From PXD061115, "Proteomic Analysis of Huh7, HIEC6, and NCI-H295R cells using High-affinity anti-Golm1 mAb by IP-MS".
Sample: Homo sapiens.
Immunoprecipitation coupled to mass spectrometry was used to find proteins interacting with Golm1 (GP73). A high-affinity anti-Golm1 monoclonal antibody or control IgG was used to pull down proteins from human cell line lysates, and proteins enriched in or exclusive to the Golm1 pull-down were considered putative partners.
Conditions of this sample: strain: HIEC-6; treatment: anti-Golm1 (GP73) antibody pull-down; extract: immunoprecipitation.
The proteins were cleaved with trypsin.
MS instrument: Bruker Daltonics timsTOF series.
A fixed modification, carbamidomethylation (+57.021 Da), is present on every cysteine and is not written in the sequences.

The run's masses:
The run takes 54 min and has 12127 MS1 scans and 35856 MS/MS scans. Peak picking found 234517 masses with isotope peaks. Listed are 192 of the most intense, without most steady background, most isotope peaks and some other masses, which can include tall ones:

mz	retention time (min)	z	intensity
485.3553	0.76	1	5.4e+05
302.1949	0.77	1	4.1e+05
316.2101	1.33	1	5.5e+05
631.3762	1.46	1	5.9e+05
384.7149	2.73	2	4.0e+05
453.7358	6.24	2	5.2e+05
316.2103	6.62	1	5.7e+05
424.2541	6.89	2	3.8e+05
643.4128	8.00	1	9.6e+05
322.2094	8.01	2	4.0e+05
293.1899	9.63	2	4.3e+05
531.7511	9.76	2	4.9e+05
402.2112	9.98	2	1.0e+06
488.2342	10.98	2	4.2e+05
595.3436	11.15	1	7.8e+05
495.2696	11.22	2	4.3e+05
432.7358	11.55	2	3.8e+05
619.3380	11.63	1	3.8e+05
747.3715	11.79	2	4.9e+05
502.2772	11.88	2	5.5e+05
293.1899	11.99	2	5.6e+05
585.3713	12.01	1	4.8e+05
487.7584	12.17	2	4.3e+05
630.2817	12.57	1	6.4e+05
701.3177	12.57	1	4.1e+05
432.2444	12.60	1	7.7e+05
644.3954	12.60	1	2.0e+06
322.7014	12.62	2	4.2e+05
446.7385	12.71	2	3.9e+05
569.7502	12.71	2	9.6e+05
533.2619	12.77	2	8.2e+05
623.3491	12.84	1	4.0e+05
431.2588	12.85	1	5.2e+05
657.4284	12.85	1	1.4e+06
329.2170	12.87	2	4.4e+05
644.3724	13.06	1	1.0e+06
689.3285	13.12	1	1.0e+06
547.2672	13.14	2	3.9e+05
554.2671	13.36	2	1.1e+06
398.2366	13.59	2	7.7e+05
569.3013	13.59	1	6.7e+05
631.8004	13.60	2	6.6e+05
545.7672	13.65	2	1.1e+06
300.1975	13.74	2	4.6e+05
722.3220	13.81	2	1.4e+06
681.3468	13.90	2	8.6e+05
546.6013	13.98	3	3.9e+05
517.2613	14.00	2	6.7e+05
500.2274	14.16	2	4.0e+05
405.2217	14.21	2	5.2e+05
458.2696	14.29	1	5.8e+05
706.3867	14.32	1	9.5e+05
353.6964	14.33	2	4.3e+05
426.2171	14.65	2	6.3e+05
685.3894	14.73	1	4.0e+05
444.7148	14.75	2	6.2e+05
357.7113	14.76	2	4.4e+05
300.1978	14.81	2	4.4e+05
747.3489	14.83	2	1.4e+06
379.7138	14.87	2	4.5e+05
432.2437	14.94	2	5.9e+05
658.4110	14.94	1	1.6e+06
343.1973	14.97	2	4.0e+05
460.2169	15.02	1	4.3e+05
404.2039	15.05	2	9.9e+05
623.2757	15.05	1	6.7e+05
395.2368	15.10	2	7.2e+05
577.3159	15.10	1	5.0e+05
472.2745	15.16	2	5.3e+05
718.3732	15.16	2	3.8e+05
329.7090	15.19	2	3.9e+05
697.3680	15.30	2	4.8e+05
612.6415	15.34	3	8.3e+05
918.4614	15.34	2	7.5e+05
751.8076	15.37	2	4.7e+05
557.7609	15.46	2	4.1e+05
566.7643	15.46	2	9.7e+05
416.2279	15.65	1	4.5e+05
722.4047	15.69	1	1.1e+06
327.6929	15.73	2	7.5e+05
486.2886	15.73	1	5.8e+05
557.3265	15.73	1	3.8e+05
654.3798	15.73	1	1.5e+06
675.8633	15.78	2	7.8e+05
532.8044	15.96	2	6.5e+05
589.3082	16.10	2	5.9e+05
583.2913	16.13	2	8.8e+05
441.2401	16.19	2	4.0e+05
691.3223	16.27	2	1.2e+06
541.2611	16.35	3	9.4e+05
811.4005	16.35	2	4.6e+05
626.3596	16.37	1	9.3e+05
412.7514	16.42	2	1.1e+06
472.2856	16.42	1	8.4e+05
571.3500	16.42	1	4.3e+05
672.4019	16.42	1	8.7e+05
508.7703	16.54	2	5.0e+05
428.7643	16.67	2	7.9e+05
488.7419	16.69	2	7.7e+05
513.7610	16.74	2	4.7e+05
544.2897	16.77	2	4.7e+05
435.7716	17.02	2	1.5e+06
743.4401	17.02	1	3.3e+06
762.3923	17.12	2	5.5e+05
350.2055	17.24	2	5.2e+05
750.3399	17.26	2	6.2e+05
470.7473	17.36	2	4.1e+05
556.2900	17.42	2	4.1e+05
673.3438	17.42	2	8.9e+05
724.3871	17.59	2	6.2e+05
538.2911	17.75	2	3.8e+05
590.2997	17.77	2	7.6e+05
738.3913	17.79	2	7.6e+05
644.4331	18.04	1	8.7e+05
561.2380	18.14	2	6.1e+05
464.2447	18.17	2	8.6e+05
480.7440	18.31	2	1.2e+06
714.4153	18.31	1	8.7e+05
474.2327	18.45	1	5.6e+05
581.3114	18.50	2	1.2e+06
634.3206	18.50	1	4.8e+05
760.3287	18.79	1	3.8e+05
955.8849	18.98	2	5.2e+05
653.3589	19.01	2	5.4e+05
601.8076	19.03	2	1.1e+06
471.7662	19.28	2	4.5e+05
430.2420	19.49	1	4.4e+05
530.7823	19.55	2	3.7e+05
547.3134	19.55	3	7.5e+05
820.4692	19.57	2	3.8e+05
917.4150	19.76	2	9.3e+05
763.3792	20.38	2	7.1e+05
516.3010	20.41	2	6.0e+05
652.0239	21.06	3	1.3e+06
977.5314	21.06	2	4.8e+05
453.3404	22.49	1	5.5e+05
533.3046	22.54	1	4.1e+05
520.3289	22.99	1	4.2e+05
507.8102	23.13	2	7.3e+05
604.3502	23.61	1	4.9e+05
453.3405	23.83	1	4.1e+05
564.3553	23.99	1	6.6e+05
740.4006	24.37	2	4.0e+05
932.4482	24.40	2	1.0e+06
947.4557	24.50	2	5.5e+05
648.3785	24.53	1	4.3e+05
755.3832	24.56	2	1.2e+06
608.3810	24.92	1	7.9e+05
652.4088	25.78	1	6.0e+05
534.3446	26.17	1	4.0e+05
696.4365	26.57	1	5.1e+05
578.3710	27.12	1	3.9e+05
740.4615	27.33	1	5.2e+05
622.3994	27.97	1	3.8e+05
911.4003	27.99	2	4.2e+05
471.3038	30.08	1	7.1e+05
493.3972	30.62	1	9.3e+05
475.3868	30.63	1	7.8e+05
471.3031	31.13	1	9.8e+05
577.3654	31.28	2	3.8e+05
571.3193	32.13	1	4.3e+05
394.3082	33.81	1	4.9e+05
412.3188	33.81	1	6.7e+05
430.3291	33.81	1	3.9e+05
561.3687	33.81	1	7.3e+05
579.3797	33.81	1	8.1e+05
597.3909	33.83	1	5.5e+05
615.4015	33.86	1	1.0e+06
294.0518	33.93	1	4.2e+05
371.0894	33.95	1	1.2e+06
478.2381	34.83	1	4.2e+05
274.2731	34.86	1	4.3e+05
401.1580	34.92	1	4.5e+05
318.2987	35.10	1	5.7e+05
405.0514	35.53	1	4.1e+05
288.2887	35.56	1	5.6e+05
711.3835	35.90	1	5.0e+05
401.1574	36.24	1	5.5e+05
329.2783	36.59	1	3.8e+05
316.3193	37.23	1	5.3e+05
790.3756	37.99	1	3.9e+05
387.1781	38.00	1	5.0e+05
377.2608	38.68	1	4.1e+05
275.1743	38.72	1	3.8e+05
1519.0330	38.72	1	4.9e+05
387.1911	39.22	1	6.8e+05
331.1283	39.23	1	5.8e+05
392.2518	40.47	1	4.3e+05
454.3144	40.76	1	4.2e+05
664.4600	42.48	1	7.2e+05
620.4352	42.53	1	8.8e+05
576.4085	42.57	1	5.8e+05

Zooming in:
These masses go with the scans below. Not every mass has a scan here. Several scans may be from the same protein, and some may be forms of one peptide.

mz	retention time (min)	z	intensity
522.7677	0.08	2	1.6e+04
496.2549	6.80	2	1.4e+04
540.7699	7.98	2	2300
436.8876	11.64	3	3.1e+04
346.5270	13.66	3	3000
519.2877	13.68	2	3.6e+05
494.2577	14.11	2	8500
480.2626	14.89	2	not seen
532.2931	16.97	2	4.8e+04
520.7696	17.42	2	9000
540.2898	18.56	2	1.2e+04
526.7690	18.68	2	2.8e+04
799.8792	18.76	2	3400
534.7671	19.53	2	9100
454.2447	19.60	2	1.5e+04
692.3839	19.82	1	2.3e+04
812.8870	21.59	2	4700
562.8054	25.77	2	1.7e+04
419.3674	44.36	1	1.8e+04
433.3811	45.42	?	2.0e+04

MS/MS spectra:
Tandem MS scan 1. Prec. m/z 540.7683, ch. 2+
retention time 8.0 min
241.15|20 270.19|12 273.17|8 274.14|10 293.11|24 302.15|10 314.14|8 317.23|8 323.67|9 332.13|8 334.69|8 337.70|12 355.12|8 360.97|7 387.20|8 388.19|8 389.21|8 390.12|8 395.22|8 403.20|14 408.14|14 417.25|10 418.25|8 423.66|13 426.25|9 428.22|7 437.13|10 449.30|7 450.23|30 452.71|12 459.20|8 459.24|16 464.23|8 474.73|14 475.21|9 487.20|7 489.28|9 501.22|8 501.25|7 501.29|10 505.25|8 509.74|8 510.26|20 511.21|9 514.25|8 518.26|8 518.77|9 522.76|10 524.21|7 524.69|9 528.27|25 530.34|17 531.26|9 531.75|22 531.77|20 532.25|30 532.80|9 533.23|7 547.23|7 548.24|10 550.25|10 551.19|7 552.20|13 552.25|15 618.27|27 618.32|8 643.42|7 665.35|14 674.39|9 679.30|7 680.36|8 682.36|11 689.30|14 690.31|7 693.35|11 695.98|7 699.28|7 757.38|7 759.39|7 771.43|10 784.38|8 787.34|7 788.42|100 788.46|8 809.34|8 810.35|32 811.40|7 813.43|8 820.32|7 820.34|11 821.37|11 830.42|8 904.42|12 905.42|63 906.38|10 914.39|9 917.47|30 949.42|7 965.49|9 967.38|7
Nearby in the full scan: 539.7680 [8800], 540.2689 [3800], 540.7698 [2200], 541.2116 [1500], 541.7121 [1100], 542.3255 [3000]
Annotated peaks: 788.42 -> y6, 532.25 -> precursor-17(2+), 450.23 -> y7-18(2+), 917.47 -> y7, 293.11 -> b2, 530.34 -> y4, 459.24 -> y7(2+), 417.25 -> y3, 501.22 -> internal-EEEI, 551.19 -> b4
Possible identities:
1) YEEEINKR (possible, 45%)
2) YEDE[Methyl]INKR (unlikely, 15%)
3) other (possible, 40%)
More than one sequence is compatible with the scan.

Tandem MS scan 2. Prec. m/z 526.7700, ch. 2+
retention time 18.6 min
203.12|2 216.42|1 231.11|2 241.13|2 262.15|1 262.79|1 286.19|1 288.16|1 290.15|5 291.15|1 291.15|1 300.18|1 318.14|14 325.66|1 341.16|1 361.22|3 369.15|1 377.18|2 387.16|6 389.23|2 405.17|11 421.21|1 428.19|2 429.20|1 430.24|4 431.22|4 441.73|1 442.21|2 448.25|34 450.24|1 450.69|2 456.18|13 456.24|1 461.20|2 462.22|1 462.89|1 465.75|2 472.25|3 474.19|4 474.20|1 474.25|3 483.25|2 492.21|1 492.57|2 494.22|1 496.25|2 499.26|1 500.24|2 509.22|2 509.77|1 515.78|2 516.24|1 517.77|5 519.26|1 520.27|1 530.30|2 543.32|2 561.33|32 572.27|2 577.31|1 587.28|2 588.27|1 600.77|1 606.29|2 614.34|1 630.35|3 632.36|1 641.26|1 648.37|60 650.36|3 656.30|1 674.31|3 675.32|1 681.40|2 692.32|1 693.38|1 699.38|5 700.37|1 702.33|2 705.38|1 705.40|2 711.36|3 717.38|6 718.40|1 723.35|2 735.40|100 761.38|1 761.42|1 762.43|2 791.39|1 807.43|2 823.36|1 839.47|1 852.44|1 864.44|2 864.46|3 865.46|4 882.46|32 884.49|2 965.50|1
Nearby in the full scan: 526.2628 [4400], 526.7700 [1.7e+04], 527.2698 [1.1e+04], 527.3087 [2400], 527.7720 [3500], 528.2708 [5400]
Annotated peaks: nothing assigned
Possible identities: unknown

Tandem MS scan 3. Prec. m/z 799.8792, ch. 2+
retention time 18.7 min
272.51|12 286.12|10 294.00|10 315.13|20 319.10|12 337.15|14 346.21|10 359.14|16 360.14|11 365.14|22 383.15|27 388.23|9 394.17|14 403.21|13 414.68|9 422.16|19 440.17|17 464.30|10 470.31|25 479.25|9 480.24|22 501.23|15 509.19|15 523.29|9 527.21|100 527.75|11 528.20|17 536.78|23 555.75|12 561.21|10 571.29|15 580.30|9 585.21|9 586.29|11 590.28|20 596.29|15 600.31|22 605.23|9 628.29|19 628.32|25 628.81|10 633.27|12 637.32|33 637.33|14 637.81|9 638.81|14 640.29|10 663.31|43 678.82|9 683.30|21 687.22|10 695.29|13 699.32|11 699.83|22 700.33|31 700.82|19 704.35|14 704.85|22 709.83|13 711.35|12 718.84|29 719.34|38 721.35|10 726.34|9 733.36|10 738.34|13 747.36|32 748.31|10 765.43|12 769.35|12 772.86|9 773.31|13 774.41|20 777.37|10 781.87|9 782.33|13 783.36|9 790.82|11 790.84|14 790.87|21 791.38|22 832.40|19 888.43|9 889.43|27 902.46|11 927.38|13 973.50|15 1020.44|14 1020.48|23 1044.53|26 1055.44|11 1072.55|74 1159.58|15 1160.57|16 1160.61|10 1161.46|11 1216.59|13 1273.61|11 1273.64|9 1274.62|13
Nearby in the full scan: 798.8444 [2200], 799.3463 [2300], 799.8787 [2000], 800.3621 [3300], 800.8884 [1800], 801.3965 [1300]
Annotated peaks: 527.21 -> y6, 1072.55 -> b11, 719.34 -> b15(2+) isotope, 637.32 -> b14(2+), 747.36 -> b16(2+), 718.84 -> b15(2+), 383.15 -> y4, 628.32 -> b14-18(2+), 470.31 -> b4, 536.78 -> b11(2+), 791.38 -> precursor-17(2+), 480.24 -> b10(2+), 365.14 -> y4-18, 600.31 -> b13-17(2+), 790.87 -> precursor-18(2+), 422.16 -> y5-18, 440.17 -> y5, 509.19 -> y6-18, 571.29 -> b12-18(2+), 1159.58 -> b12, 738.34 -> b16-18(2+), 1216.59 -> b13, 640.29 -> y7, 628.81 -> b14-17(2+), 580.30 -> b12(2+), 1273.64 -> b14, 888.43 -> b9
Possible identities:
1) RISIGGGSCAISGGYGS (confident, 99%)

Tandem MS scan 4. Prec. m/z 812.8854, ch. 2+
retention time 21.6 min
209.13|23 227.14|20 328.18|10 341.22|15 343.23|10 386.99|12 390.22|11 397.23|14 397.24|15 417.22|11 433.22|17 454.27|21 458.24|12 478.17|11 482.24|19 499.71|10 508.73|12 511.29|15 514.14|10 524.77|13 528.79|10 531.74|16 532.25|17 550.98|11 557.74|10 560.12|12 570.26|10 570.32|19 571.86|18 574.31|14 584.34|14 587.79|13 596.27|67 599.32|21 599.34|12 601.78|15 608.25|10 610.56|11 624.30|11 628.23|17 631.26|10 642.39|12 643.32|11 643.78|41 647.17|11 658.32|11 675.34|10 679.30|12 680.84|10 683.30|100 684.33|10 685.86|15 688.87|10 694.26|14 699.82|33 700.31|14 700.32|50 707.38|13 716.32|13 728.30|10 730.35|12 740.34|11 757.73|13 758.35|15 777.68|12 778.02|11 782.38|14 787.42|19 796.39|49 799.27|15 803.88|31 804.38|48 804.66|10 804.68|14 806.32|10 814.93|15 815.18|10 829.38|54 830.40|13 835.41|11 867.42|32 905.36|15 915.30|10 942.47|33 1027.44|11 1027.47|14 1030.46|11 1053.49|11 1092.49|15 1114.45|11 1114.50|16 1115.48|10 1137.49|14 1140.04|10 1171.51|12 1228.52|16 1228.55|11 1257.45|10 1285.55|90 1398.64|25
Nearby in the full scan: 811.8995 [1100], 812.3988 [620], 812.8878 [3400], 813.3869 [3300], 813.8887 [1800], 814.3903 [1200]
Annotated peaks: 683.30 -> y7, 1285.55 -> y14, 596.27 -> y6, 829.38 -> b9, 700.32 -> y15(2+) isotope, 796.39 -> y8, 804.38 -> precursor-17(2+), 699.82 -> y15(2+), 942.47 -> b10, 867.42 -> y9, 803.88 -> precursor-18(2+), 1398.64 -> y15, 209.13 -> b2-18, 454.27 -> b5, 227.14 -> b2, 482.24 -> y4, 1114.50 -> y11, 1228.52 -> y13, 758.35 -> b8, 397.24 -> b4, 511.29 -> b6, 1027.47 -> y10, 730.35 -> a8, 1171.51 -> y12, 740.34 -> b8-18, 557.74 -> y11(2+)
Possible identities:
1) [Delta:H(2)C(2)]-ISIGGGSCAISGGYGSR (probable, 85%)
2) other (unlikely, 15%)

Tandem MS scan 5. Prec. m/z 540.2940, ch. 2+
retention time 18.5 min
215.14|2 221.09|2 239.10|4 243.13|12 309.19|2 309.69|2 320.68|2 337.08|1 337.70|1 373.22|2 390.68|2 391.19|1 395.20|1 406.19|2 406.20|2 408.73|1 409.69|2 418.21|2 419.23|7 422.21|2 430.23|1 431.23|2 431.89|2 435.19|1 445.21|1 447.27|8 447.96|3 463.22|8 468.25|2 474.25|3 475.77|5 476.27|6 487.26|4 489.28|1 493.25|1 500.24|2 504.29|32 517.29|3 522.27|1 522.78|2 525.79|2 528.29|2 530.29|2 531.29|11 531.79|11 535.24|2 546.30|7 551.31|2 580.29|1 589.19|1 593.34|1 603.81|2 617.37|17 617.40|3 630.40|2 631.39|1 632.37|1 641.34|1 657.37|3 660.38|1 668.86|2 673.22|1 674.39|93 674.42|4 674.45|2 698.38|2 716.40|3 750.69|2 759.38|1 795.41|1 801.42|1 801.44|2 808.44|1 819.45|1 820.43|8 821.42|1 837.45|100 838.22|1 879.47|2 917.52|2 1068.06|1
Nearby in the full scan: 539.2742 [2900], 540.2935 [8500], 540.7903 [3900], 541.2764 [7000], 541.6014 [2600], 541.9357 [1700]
Annotated peaks: 837.45 -> y8, 674.39 -> y7, 504.29 -> y5, 617.37 -> y6, 243.13 -> b2, 531.79 -> precursor-17(2+), 531.29 -> precursor-18(2+), 820.43 -> y8-17, 447.27 -> y4, 463.22 -> b4, 419.23 -> y8(2+), 475.77 -> y9(2+), 487.26 -> y5-17, 657.37 -> y7-17, 221.09 -> internal-YG, 215.14 -> a2, 406.20 -> b3, 373.22 -> y3-17, 309.19 -> y6(2+), 430.23 -> y4-17, 391.19 -> internal-YGLG, 819.45 -> y8-18, 337.70 -> y7(2+), 759.38 -> b8-18, 445.21 -> b4-18
Possible identities:
1) [Acetyl]-SLYGLGGSKR (likely, 80%)
2) other (unlikely, 20%)

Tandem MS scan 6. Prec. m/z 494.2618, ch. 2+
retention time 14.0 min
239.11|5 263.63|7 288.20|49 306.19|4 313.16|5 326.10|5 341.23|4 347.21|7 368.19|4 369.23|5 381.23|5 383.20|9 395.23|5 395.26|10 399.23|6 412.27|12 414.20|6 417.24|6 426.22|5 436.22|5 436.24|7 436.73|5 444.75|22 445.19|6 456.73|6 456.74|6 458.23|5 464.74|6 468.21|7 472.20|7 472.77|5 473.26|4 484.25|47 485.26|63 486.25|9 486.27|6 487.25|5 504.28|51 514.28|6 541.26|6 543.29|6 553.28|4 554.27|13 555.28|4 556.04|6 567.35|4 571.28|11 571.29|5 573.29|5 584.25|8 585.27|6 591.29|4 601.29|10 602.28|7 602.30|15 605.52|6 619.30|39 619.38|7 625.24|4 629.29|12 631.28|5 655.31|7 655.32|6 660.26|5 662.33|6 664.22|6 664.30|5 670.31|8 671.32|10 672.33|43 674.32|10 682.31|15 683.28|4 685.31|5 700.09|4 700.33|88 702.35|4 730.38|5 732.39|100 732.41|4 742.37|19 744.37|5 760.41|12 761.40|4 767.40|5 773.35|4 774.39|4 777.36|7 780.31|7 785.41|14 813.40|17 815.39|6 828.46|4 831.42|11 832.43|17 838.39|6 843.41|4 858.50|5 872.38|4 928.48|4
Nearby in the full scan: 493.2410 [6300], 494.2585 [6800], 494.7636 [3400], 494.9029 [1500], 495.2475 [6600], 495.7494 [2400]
Annotated peaks: 732.39 -> y6, 700.33 -> b6, 485.26 -> precursor-18(2+), 504.28 -> y4, 288.20 -> y2, 484.25 -> b4, 672.33 -> a6, 619.30 -> y5, 444.75 -> y7(2+), 813.40 -> b7, 682.31 -> b6-18, 785.41 -> a7, 554.27 -> b5-17, 571.28 -> b5, 601.29 -> y5-18, 436.24 -> y7-17(2+), 602.28 -> y5-17, 543.29 -> a5, 417.24 -> y3, 399.23 -> y3-18, 486.27 -> y4-18, 445.19 -> internal-LDSE, 239.11 -> b2-17, 487.25 -> y4-17, 369.23 -> b3, 553.28 -> b5-18, 341.23 -> a3
Possible identities:
1) [Acetyl]-GRLDSELR (probable, 90%)

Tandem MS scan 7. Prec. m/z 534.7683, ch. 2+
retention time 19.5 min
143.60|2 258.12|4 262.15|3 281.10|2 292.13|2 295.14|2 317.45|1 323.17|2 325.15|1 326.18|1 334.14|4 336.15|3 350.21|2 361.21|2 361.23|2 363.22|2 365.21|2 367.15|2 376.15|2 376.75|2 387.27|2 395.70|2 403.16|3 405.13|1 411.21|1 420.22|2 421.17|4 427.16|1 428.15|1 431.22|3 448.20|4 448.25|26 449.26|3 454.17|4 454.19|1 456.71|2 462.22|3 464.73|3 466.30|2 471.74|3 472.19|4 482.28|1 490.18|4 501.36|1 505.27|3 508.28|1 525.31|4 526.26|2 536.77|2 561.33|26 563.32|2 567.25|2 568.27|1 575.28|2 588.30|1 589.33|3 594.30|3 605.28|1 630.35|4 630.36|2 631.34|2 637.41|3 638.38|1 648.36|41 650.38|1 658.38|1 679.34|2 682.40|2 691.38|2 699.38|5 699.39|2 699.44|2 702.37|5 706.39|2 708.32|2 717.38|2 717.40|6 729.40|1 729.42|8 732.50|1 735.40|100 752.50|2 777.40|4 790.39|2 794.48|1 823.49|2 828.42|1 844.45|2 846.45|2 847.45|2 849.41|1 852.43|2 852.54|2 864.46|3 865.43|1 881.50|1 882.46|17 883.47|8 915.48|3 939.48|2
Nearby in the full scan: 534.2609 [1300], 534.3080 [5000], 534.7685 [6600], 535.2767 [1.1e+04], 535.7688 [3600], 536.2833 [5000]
Annotated peaks: 735.40 -> y7, 648.36 -> y6, 561.33 -> y5, 448.25 -> y4, 882.46 -> y8, 421.17 -> b4, 630.35 -> y6-18, 490.18 -> b5-18, 334.14 -> b3, 431.22 -> y4-17, 864.46 -> y8-18, 403.16 -> b4-18, 262.15 -> y2, 631.34 -> y6-17, 292.13 -> internal-GFS, 717.38 -> y7-18, 526.26 -> precursor-17(2+), 708.32 -> b7, 939.48 -> y9, 361.21 -> y3, 865.43 -> y8-17
Possible identities:
1) [Acetyl]-SGFSSISVSR (probable, 90%)

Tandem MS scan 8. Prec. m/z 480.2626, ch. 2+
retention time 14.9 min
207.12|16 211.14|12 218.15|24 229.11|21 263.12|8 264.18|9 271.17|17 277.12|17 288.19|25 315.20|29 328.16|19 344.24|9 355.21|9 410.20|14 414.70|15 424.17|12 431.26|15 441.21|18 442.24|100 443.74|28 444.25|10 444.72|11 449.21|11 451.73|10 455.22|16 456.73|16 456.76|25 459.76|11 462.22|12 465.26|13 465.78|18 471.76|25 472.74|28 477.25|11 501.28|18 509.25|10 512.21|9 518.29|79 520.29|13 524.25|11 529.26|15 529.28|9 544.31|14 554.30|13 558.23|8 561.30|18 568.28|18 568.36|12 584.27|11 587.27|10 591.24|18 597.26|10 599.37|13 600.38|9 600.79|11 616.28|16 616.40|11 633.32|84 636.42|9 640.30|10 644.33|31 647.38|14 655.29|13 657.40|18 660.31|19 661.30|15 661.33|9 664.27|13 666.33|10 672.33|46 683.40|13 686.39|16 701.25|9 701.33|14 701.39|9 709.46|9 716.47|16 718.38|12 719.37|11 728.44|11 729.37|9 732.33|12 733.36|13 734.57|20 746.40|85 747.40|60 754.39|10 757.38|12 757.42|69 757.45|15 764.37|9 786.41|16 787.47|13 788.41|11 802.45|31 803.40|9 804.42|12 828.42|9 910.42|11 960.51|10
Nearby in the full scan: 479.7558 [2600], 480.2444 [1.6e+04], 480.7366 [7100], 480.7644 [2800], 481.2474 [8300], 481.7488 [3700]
Annotated peaks: 442.24 -> b4, 746.40 -> y6, 633.32 -> y5, 518.29 -> y4, 672.33 -> b6, 471.76 -> precursor-17(2+), 616.28 -> y5-17, 529.26 -> b5, 431.26 -> y3, 729.37 -> y6-17
Possible identities:
1) GRLDSE[Methyl]LR (probable, 90%)

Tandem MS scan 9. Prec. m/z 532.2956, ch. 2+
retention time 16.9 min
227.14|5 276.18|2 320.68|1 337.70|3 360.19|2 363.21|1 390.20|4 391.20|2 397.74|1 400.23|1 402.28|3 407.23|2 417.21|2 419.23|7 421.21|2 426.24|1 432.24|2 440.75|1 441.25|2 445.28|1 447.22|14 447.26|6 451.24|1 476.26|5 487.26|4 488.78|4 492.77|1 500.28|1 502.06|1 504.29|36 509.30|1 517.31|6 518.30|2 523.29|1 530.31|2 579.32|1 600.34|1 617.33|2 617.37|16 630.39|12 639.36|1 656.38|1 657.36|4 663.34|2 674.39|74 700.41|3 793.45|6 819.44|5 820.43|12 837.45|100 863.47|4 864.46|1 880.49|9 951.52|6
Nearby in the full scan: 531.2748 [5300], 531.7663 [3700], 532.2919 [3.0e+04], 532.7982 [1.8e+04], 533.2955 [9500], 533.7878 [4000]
Annotated peaks: 837.45 -> y8, 674.39 -> y7, 504.29 -> y5, 617.37 -> y6, 447.22 -> b4, 820.43 -> y8-17, 419.23 -> y8(2+), 447.26 -> y4, 227.14 -> b2, 819.44 -> y8-18, 487.26 -> y5-17, 657.36 -> y7-17, 390.20 -> b3, 337.70 -> y7(2+), 391.20 -> internal-YGLG, 617.33 -> b6, 523.29 -> precursor-18(2+), 656.38 -> y7-18, 600.34 -> y6-17
Possible identities:
1) [Delta:H(2)C(2)]-SLYGLGGSKR (likely, 70%)
2) other (unlikely, 30%)

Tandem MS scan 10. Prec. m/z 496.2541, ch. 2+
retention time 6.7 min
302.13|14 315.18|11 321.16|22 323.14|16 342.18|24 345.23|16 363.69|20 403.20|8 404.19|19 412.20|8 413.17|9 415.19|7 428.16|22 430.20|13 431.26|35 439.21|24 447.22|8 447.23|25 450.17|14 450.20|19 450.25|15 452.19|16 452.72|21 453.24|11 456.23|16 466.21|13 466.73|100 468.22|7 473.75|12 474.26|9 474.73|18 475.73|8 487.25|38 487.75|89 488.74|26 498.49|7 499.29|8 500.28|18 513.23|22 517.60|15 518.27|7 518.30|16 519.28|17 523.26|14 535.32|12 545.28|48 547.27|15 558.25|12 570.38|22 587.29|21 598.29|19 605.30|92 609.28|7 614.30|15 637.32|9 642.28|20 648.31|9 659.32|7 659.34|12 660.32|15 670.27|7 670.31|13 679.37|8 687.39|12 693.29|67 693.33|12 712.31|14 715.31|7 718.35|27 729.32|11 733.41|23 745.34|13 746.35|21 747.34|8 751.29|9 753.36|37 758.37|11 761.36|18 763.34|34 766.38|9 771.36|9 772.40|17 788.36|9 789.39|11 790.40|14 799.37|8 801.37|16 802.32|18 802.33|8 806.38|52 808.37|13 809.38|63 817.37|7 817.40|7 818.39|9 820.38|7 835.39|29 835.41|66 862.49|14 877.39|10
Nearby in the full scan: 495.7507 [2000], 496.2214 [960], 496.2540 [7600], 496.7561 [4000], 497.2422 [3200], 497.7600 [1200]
Annotated peaks: 605.30 -> y6, 487.75 -> precursor-17(2+), 809.38 -> y8, 545.28 -> b5, 487.25 -> precursor-18(2+), 447.23 -> y4, 321.16 -> b6-18(2+), 587.29 -> y6-18, 746.35 -> b7, 456.23 -> b4-18, 430.20 -> y4-17, 315.18 -> y3-18, 729.32 -> b7-17, 789.39 -> a8, 799.37 -> b8-18, 817.40 -> b8, 518.27 -> y5, 659.32 -> b6
Possible identities:
1) [Delta:H(2)C(2)]-RGFSANSAR (likely, 80%)
2) other (unlikely, 20%)

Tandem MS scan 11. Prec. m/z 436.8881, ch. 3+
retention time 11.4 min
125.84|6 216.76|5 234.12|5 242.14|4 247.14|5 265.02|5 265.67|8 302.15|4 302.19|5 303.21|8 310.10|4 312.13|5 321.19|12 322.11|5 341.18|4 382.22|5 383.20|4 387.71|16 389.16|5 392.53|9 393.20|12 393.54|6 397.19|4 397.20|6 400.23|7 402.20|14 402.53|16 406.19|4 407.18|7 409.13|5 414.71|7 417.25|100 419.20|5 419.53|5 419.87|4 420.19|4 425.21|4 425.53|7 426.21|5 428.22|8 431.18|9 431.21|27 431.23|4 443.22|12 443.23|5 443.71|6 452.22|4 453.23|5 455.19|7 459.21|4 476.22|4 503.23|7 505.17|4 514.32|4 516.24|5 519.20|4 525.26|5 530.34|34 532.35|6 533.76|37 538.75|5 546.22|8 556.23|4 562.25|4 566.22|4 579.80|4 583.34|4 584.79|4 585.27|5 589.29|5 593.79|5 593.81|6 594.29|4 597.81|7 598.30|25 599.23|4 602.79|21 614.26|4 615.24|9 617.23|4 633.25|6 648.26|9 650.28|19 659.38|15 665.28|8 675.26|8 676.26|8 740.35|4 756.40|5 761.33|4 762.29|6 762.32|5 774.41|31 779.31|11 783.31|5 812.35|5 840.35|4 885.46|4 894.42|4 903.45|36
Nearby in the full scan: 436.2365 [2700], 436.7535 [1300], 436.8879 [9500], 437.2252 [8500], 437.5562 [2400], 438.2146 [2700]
Annotated peaks: 417.25 -> y3, 533.76 -> y8(2+), 903.45 -> y7, 530.34 -> y4, 774.41 -> y6, 431.21 -> precursor-17(3+), 650.28 -> b5, 387.71 -> y6(2+), 659.38 -> y5, 321.19 -> y5-18(2+), 779.31 -> b6, 303.21 -> y2, 265.67 -> y4(2+), 597.81 -> y9(2+), 400.23 -> y3-17, 633.25 -> b5-17, 443.71 -> y7-17(2+), 762.29 -> b6-17, 525.26 -> y8-17(2+), 756.40 -> y6-18, 443.23 -> y7-18(2+), 589.29 -> y9-17(2+), 452.22 -> y7(2+), 885.46 -> y7-18
Possible identities:
1) NKYEDEINKR (confident, 99%)

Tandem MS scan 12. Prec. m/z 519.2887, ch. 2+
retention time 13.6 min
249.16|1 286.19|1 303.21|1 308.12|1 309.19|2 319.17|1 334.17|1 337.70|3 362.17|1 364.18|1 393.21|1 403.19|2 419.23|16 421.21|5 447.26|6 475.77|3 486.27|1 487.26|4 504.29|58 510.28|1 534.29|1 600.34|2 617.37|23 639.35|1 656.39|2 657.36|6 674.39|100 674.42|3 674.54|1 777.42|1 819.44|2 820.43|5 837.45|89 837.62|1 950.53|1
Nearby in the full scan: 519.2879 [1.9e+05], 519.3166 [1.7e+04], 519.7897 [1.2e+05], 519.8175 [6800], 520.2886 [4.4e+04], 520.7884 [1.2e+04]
Annotated peaks: 674.39 -> y7, 837.45 -> y8, 504.29 -> y5, 617.37 -> y6, 419.23 -> y8(2+), 447.26 -> y4, 657.36 -> y7-17, 820.43 -> y8-17, 421.21 -> b4, 487.26 -> y5-17, 337.70 -> y7(2+), 475.77 -> y9(2+), 309.19 -> y6(2+), 600.34 -> y6-17, 403.19 -> b4-18, 819.44 -> y8-18, 656.39 -> y7-18, 364.18 -> b3, 334.17 -> internal-LYG, 510.28 -> precursor-18(2+), 286.19 -> y2-17, 486.27 -> y5-18, 393.21 -> a4, 534.29 -> b5, 303.21 -> y2, 950.53 -> y9
Possible identities:
1) SLYGLGGSKR (confident, 99%)

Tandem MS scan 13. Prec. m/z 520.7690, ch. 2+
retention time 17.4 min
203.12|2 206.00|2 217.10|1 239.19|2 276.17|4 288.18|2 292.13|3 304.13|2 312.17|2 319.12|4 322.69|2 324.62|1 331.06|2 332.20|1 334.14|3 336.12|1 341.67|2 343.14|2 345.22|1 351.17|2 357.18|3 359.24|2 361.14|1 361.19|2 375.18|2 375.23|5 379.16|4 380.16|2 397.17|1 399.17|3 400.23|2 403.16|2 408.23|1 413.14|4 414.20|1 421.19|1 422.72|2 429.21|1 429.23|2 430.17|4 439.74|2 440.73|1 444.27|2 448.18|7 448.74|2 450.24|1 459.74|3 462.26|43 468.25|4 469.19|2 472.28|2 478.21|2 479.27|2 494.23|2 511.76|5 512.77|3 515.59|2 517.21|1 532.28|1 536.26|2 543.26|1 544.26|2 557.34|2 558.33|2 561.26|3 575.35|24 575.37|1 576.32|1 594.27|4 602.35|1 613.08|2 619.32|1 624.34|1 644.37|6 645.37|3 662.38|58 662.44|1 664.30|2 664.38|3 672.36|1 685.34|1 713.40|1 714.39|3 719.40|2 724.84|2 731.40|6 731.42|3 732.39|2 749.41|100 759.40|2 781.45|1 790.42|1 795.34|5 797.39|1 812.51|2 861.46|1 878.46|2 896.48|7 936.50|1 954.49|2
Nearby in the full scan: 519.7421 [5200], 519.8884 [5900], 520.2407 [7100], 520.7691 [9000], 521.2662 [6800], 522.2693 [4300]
Annotated peaks: 749.41 -> y7, 662.38 -> y6, 462.26 -> y4, 575.35 -> y5, 896.48 -> y8, 448.18 -> b5-18, 644.37 -> y6-18, 731.40 -> y7-18, 511.76 -> precursor-18(2+), 375.23 -> y3, 379.16 -> b4, 276.17 -> y2, 468.25 -> y9-18(2+), 292.13 -> b3, 561.26 -> b6-18, 558.33 -> y5-17, 732.39 -> y7-17, 375.18 -> internal-SSIS, 351.17 -> a4, 322.69 -> y6-18(2+), 878.46 -> y8-18, 288.18 -> y5(2+), 557.34 -> y5-18, 439.74 -> y8-18(2+), 448.74 -> y8(2+), 361.14 -> b4-18
Possible identities:
1) SGFSSISVSR[Methyl] (probable, 90%)

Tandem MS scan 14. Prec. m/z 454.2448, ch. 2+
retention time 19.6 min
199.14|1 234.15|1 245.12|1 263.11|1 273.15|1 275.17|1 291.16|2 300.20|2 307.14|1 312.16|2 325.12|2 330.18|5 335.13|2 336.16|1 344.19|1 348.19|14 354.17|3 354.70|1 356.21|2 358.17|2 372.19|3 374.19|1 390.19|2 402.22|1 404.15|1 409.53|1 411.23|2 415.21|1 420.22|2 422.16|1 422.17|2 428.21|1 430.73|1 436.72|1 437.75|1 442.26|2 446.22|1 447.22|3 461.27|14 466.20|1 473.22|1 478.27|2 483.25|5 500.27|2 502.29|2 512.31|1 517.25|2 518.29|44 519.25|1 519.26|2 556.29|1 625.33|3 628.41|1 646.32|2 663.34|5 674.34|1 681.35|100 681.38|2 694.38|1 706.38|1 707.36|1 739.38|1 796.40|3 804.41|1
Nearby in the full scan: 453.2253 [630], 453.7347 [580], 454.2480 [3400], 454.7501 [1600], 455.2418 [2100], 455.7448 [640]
Annotated peaks: 681.35 -> y7, 518.29 -> y6, 348.19 -> y4, 461.27 -> y5, 330.18 -> y4-18, 663.34 -> y7-18, 372.19 -> b3-18, 447.22 -> b4, 500.27 -> y6-18, 291.16 -> y3, 390.19 -> b3, 674.34 -> b7, 199.14 -> a2, 234.15 -> y2, 273.15 -> y3-18
Possible identities:
1) [Delta:H(2)C(2)]-SLYGLGGSK (probable, 85%)
2) other (unlikely, 15%)

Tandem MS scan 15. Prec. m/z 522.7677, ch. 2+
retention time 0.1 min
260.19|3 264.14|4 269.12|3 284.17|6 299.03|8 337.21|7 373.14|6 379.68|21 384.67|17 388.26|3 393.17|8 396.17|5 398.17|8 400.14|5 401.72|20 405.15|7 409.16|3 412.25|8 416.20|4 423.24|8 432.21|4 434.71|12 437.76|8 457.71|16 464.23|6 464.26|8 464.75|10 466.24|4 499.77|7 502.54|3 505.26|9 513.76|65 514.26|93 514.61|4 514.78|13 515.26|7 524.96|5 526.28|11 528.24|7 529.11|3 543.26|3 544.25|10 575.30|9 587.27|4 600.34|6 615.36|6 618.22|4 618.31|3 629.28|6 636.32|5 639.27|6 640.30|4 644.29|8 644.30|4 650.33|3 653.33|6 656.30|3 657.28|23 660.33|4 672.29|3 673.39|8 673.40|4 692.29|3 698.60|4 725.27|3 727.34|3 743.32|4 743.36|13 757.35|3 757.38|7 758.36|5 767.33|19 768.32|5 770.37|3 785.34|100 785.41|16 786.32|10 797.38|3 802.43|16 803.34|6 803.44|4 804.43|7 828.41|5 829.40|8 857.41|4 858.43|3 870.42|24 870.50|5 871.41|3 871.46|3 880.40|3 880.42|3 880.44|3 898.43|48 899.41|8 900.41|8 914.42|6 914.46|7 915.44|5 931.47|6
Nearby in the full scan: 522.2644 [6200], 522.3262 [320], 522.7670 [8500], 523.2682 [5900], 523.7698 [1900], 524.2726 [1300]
Annotated peaks: 785.34 -> b6, 514.26 -> precursor-17(2+), 513.76 -> precursor-18(2+), 898.43 -> b7, 870.42 -> a7, 657.28 -> b5, 401.72 -> y6(2+), 767.33 -> b6-18, 384.67 -> b6-17(2+), 785.41 -> y6-17, 802.43 -> y6, 393.17 -> b6(2+), 337.21 -> y5(2+), 528.24 -> b4, 914.46 -> y7-17, 931.47 -> y7, 629.28 -> a5, 639.27 -> b5-18, 768.32 -> b6-17, 673.40 -> y5, 466.24 -> y7(2+), 260.19 -> y2, 880.42 -> b7-18, 757.35 -> a6, 388.26 -> y3
Possible identities:
1) [Acetyl]-AEEREQIK (probable, 85%)
2) other (unlikely, 15%)

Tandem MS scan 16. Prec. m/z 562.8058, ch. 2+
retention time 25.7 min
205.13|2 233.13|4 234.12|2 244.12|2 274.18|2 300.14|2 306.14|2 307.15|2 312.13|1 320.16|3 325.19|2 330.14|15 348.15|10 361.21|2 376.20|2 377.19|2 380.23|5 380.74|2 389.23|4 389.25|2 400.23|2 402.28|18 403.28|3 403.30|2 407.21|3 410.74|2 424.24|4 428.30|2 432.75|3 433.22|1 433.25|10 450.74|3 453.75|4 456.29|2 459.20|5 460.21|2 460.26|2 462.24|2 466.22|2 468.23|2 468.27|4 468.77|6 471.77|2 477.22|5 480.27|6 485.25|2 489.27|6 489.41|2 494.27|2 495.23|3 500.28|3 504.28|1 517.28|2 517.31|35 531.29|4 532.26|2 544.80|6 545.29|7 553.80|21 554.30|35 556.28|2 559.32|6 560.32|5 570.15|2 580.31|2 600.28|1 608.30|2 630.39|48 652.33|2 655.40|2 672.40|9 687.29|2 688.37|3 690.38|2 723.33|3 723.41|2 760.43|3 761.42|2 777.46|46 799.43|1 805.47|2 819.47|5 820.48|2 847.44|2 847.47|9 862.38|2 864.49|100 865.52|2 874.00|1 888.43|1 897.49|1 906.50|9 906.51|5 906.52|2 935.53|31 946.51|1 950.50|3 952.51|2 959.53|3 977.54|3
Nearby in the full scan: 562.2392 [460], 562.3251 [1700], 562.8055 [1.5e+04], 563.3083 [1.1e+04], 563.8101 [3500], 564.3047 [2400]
Annotated peaks: 864.49 -> y7, 630.39 -> y5, 777.46 -> y6, 517.31 -> y4, 935.53 -> y8, 553.80 -> precursor-18(2+), 402.28 -> y3, 330.14 -> b3-18, 348.15 -> b3, 847.47 -> y7-17, 380.23 -> y6-18(2+), 233.13 -> a2, 389.23 -> y6(2+), 424.24 -> y7-17(2+), 468.27 -> y8(2+), 723.33 -> b6, 495.23 -> b4, 760.43 -> y6-17, 432.75 -> y7(2+), 500.28 -> y4-17, 320.16 -> a3, 580.31 -> a5, 306.14 -> internal-ASF, 608.30 -> b5, 504.28 -> internal-FIDK
Possible identities:
1) [Acetyl]-FASFIDKVR (likely, 80%)
2) other (unlikely, 20%)

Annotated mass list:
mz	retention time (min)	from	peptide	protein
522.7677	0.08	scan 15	[Acetyl]-AEEREQIK	KRT6C (or a close relative), a contaminant
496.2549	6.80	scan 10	[Delta:H(2)C(2)]-RGFSANSAR (uncertain)	KRT6C (or a close relative), a contaminant, if the peptide is right
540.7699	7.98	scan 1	YEEEINKR (only a guess)	-
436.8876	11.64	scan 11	NKYEDEINKR	KRT6C (or a close relative), a contaminant
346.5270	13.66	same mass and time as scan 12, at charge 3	SLYGLGGSKR	KRT6C (or a close relative), a contaminant
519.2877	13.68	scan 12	SLYGLGGSKR	KRT6C (or a close relative), a contaminant
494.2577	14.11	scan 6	[Acetyl]-GRLDSELR	KRT6C (or a close relative), a contaminant
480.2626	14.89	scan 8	GRLDSE[Methyl]LR	KRT6C (or a close relative), a contaminant
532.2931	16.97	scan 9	[Delta:H(2)C(2)]-SLYGLGGSKR (uncertain)	KRT6C (or a close relative), a contaminant, if the peptide is right
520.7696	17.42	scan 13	SGFSSISVSR[Methyl]	KRT6C (or a close relative), a contaminant
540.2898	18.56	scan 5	[Acetyl]-SLYGLGGSKR (uncertain)	KRT6C (or a close relative), a contaminant, if the peptide is right
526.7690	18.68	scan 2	no label	-
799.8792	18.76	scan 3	RISIGGGSCAISGGYGS	KRT6C (or a close relative), a contaminant
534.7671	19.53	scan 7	[Acetyl]-SGFSSISVSR	KRT6C (or a close relative), a contaminant
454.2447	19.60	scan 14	[Delta:H(2)C(2)]-SLYGLGGSK	KRT6C (or a close relative), a contaminant
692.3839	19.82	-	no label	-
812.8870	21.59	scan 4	[Delta:H(2)C(2)]-ISIGGGSCAISGGYGSR	KRT6C (or a close relative), a contaminant
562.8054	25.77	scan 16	[Acetyl]-FASFIDKVR (uncertain)	KRT6C (or a close relative), a contaminant, if the peptide is right
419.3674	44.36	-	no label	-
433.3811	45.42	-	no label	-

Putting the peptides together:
- Scans 3, 4, 6, 7, 8, 11, 12, 13, 14 and 15: 8 peptides of Keratin, type II cytoskeletal 6C (KRT6C, P48668), a common contaminant. These scans cover residues 31-40, 60-86, 161-168, 233-240 and 251-260 of its 564 residues. Each could also come from a close relative. Scans 5, 9, 10 and 16 may belong here too.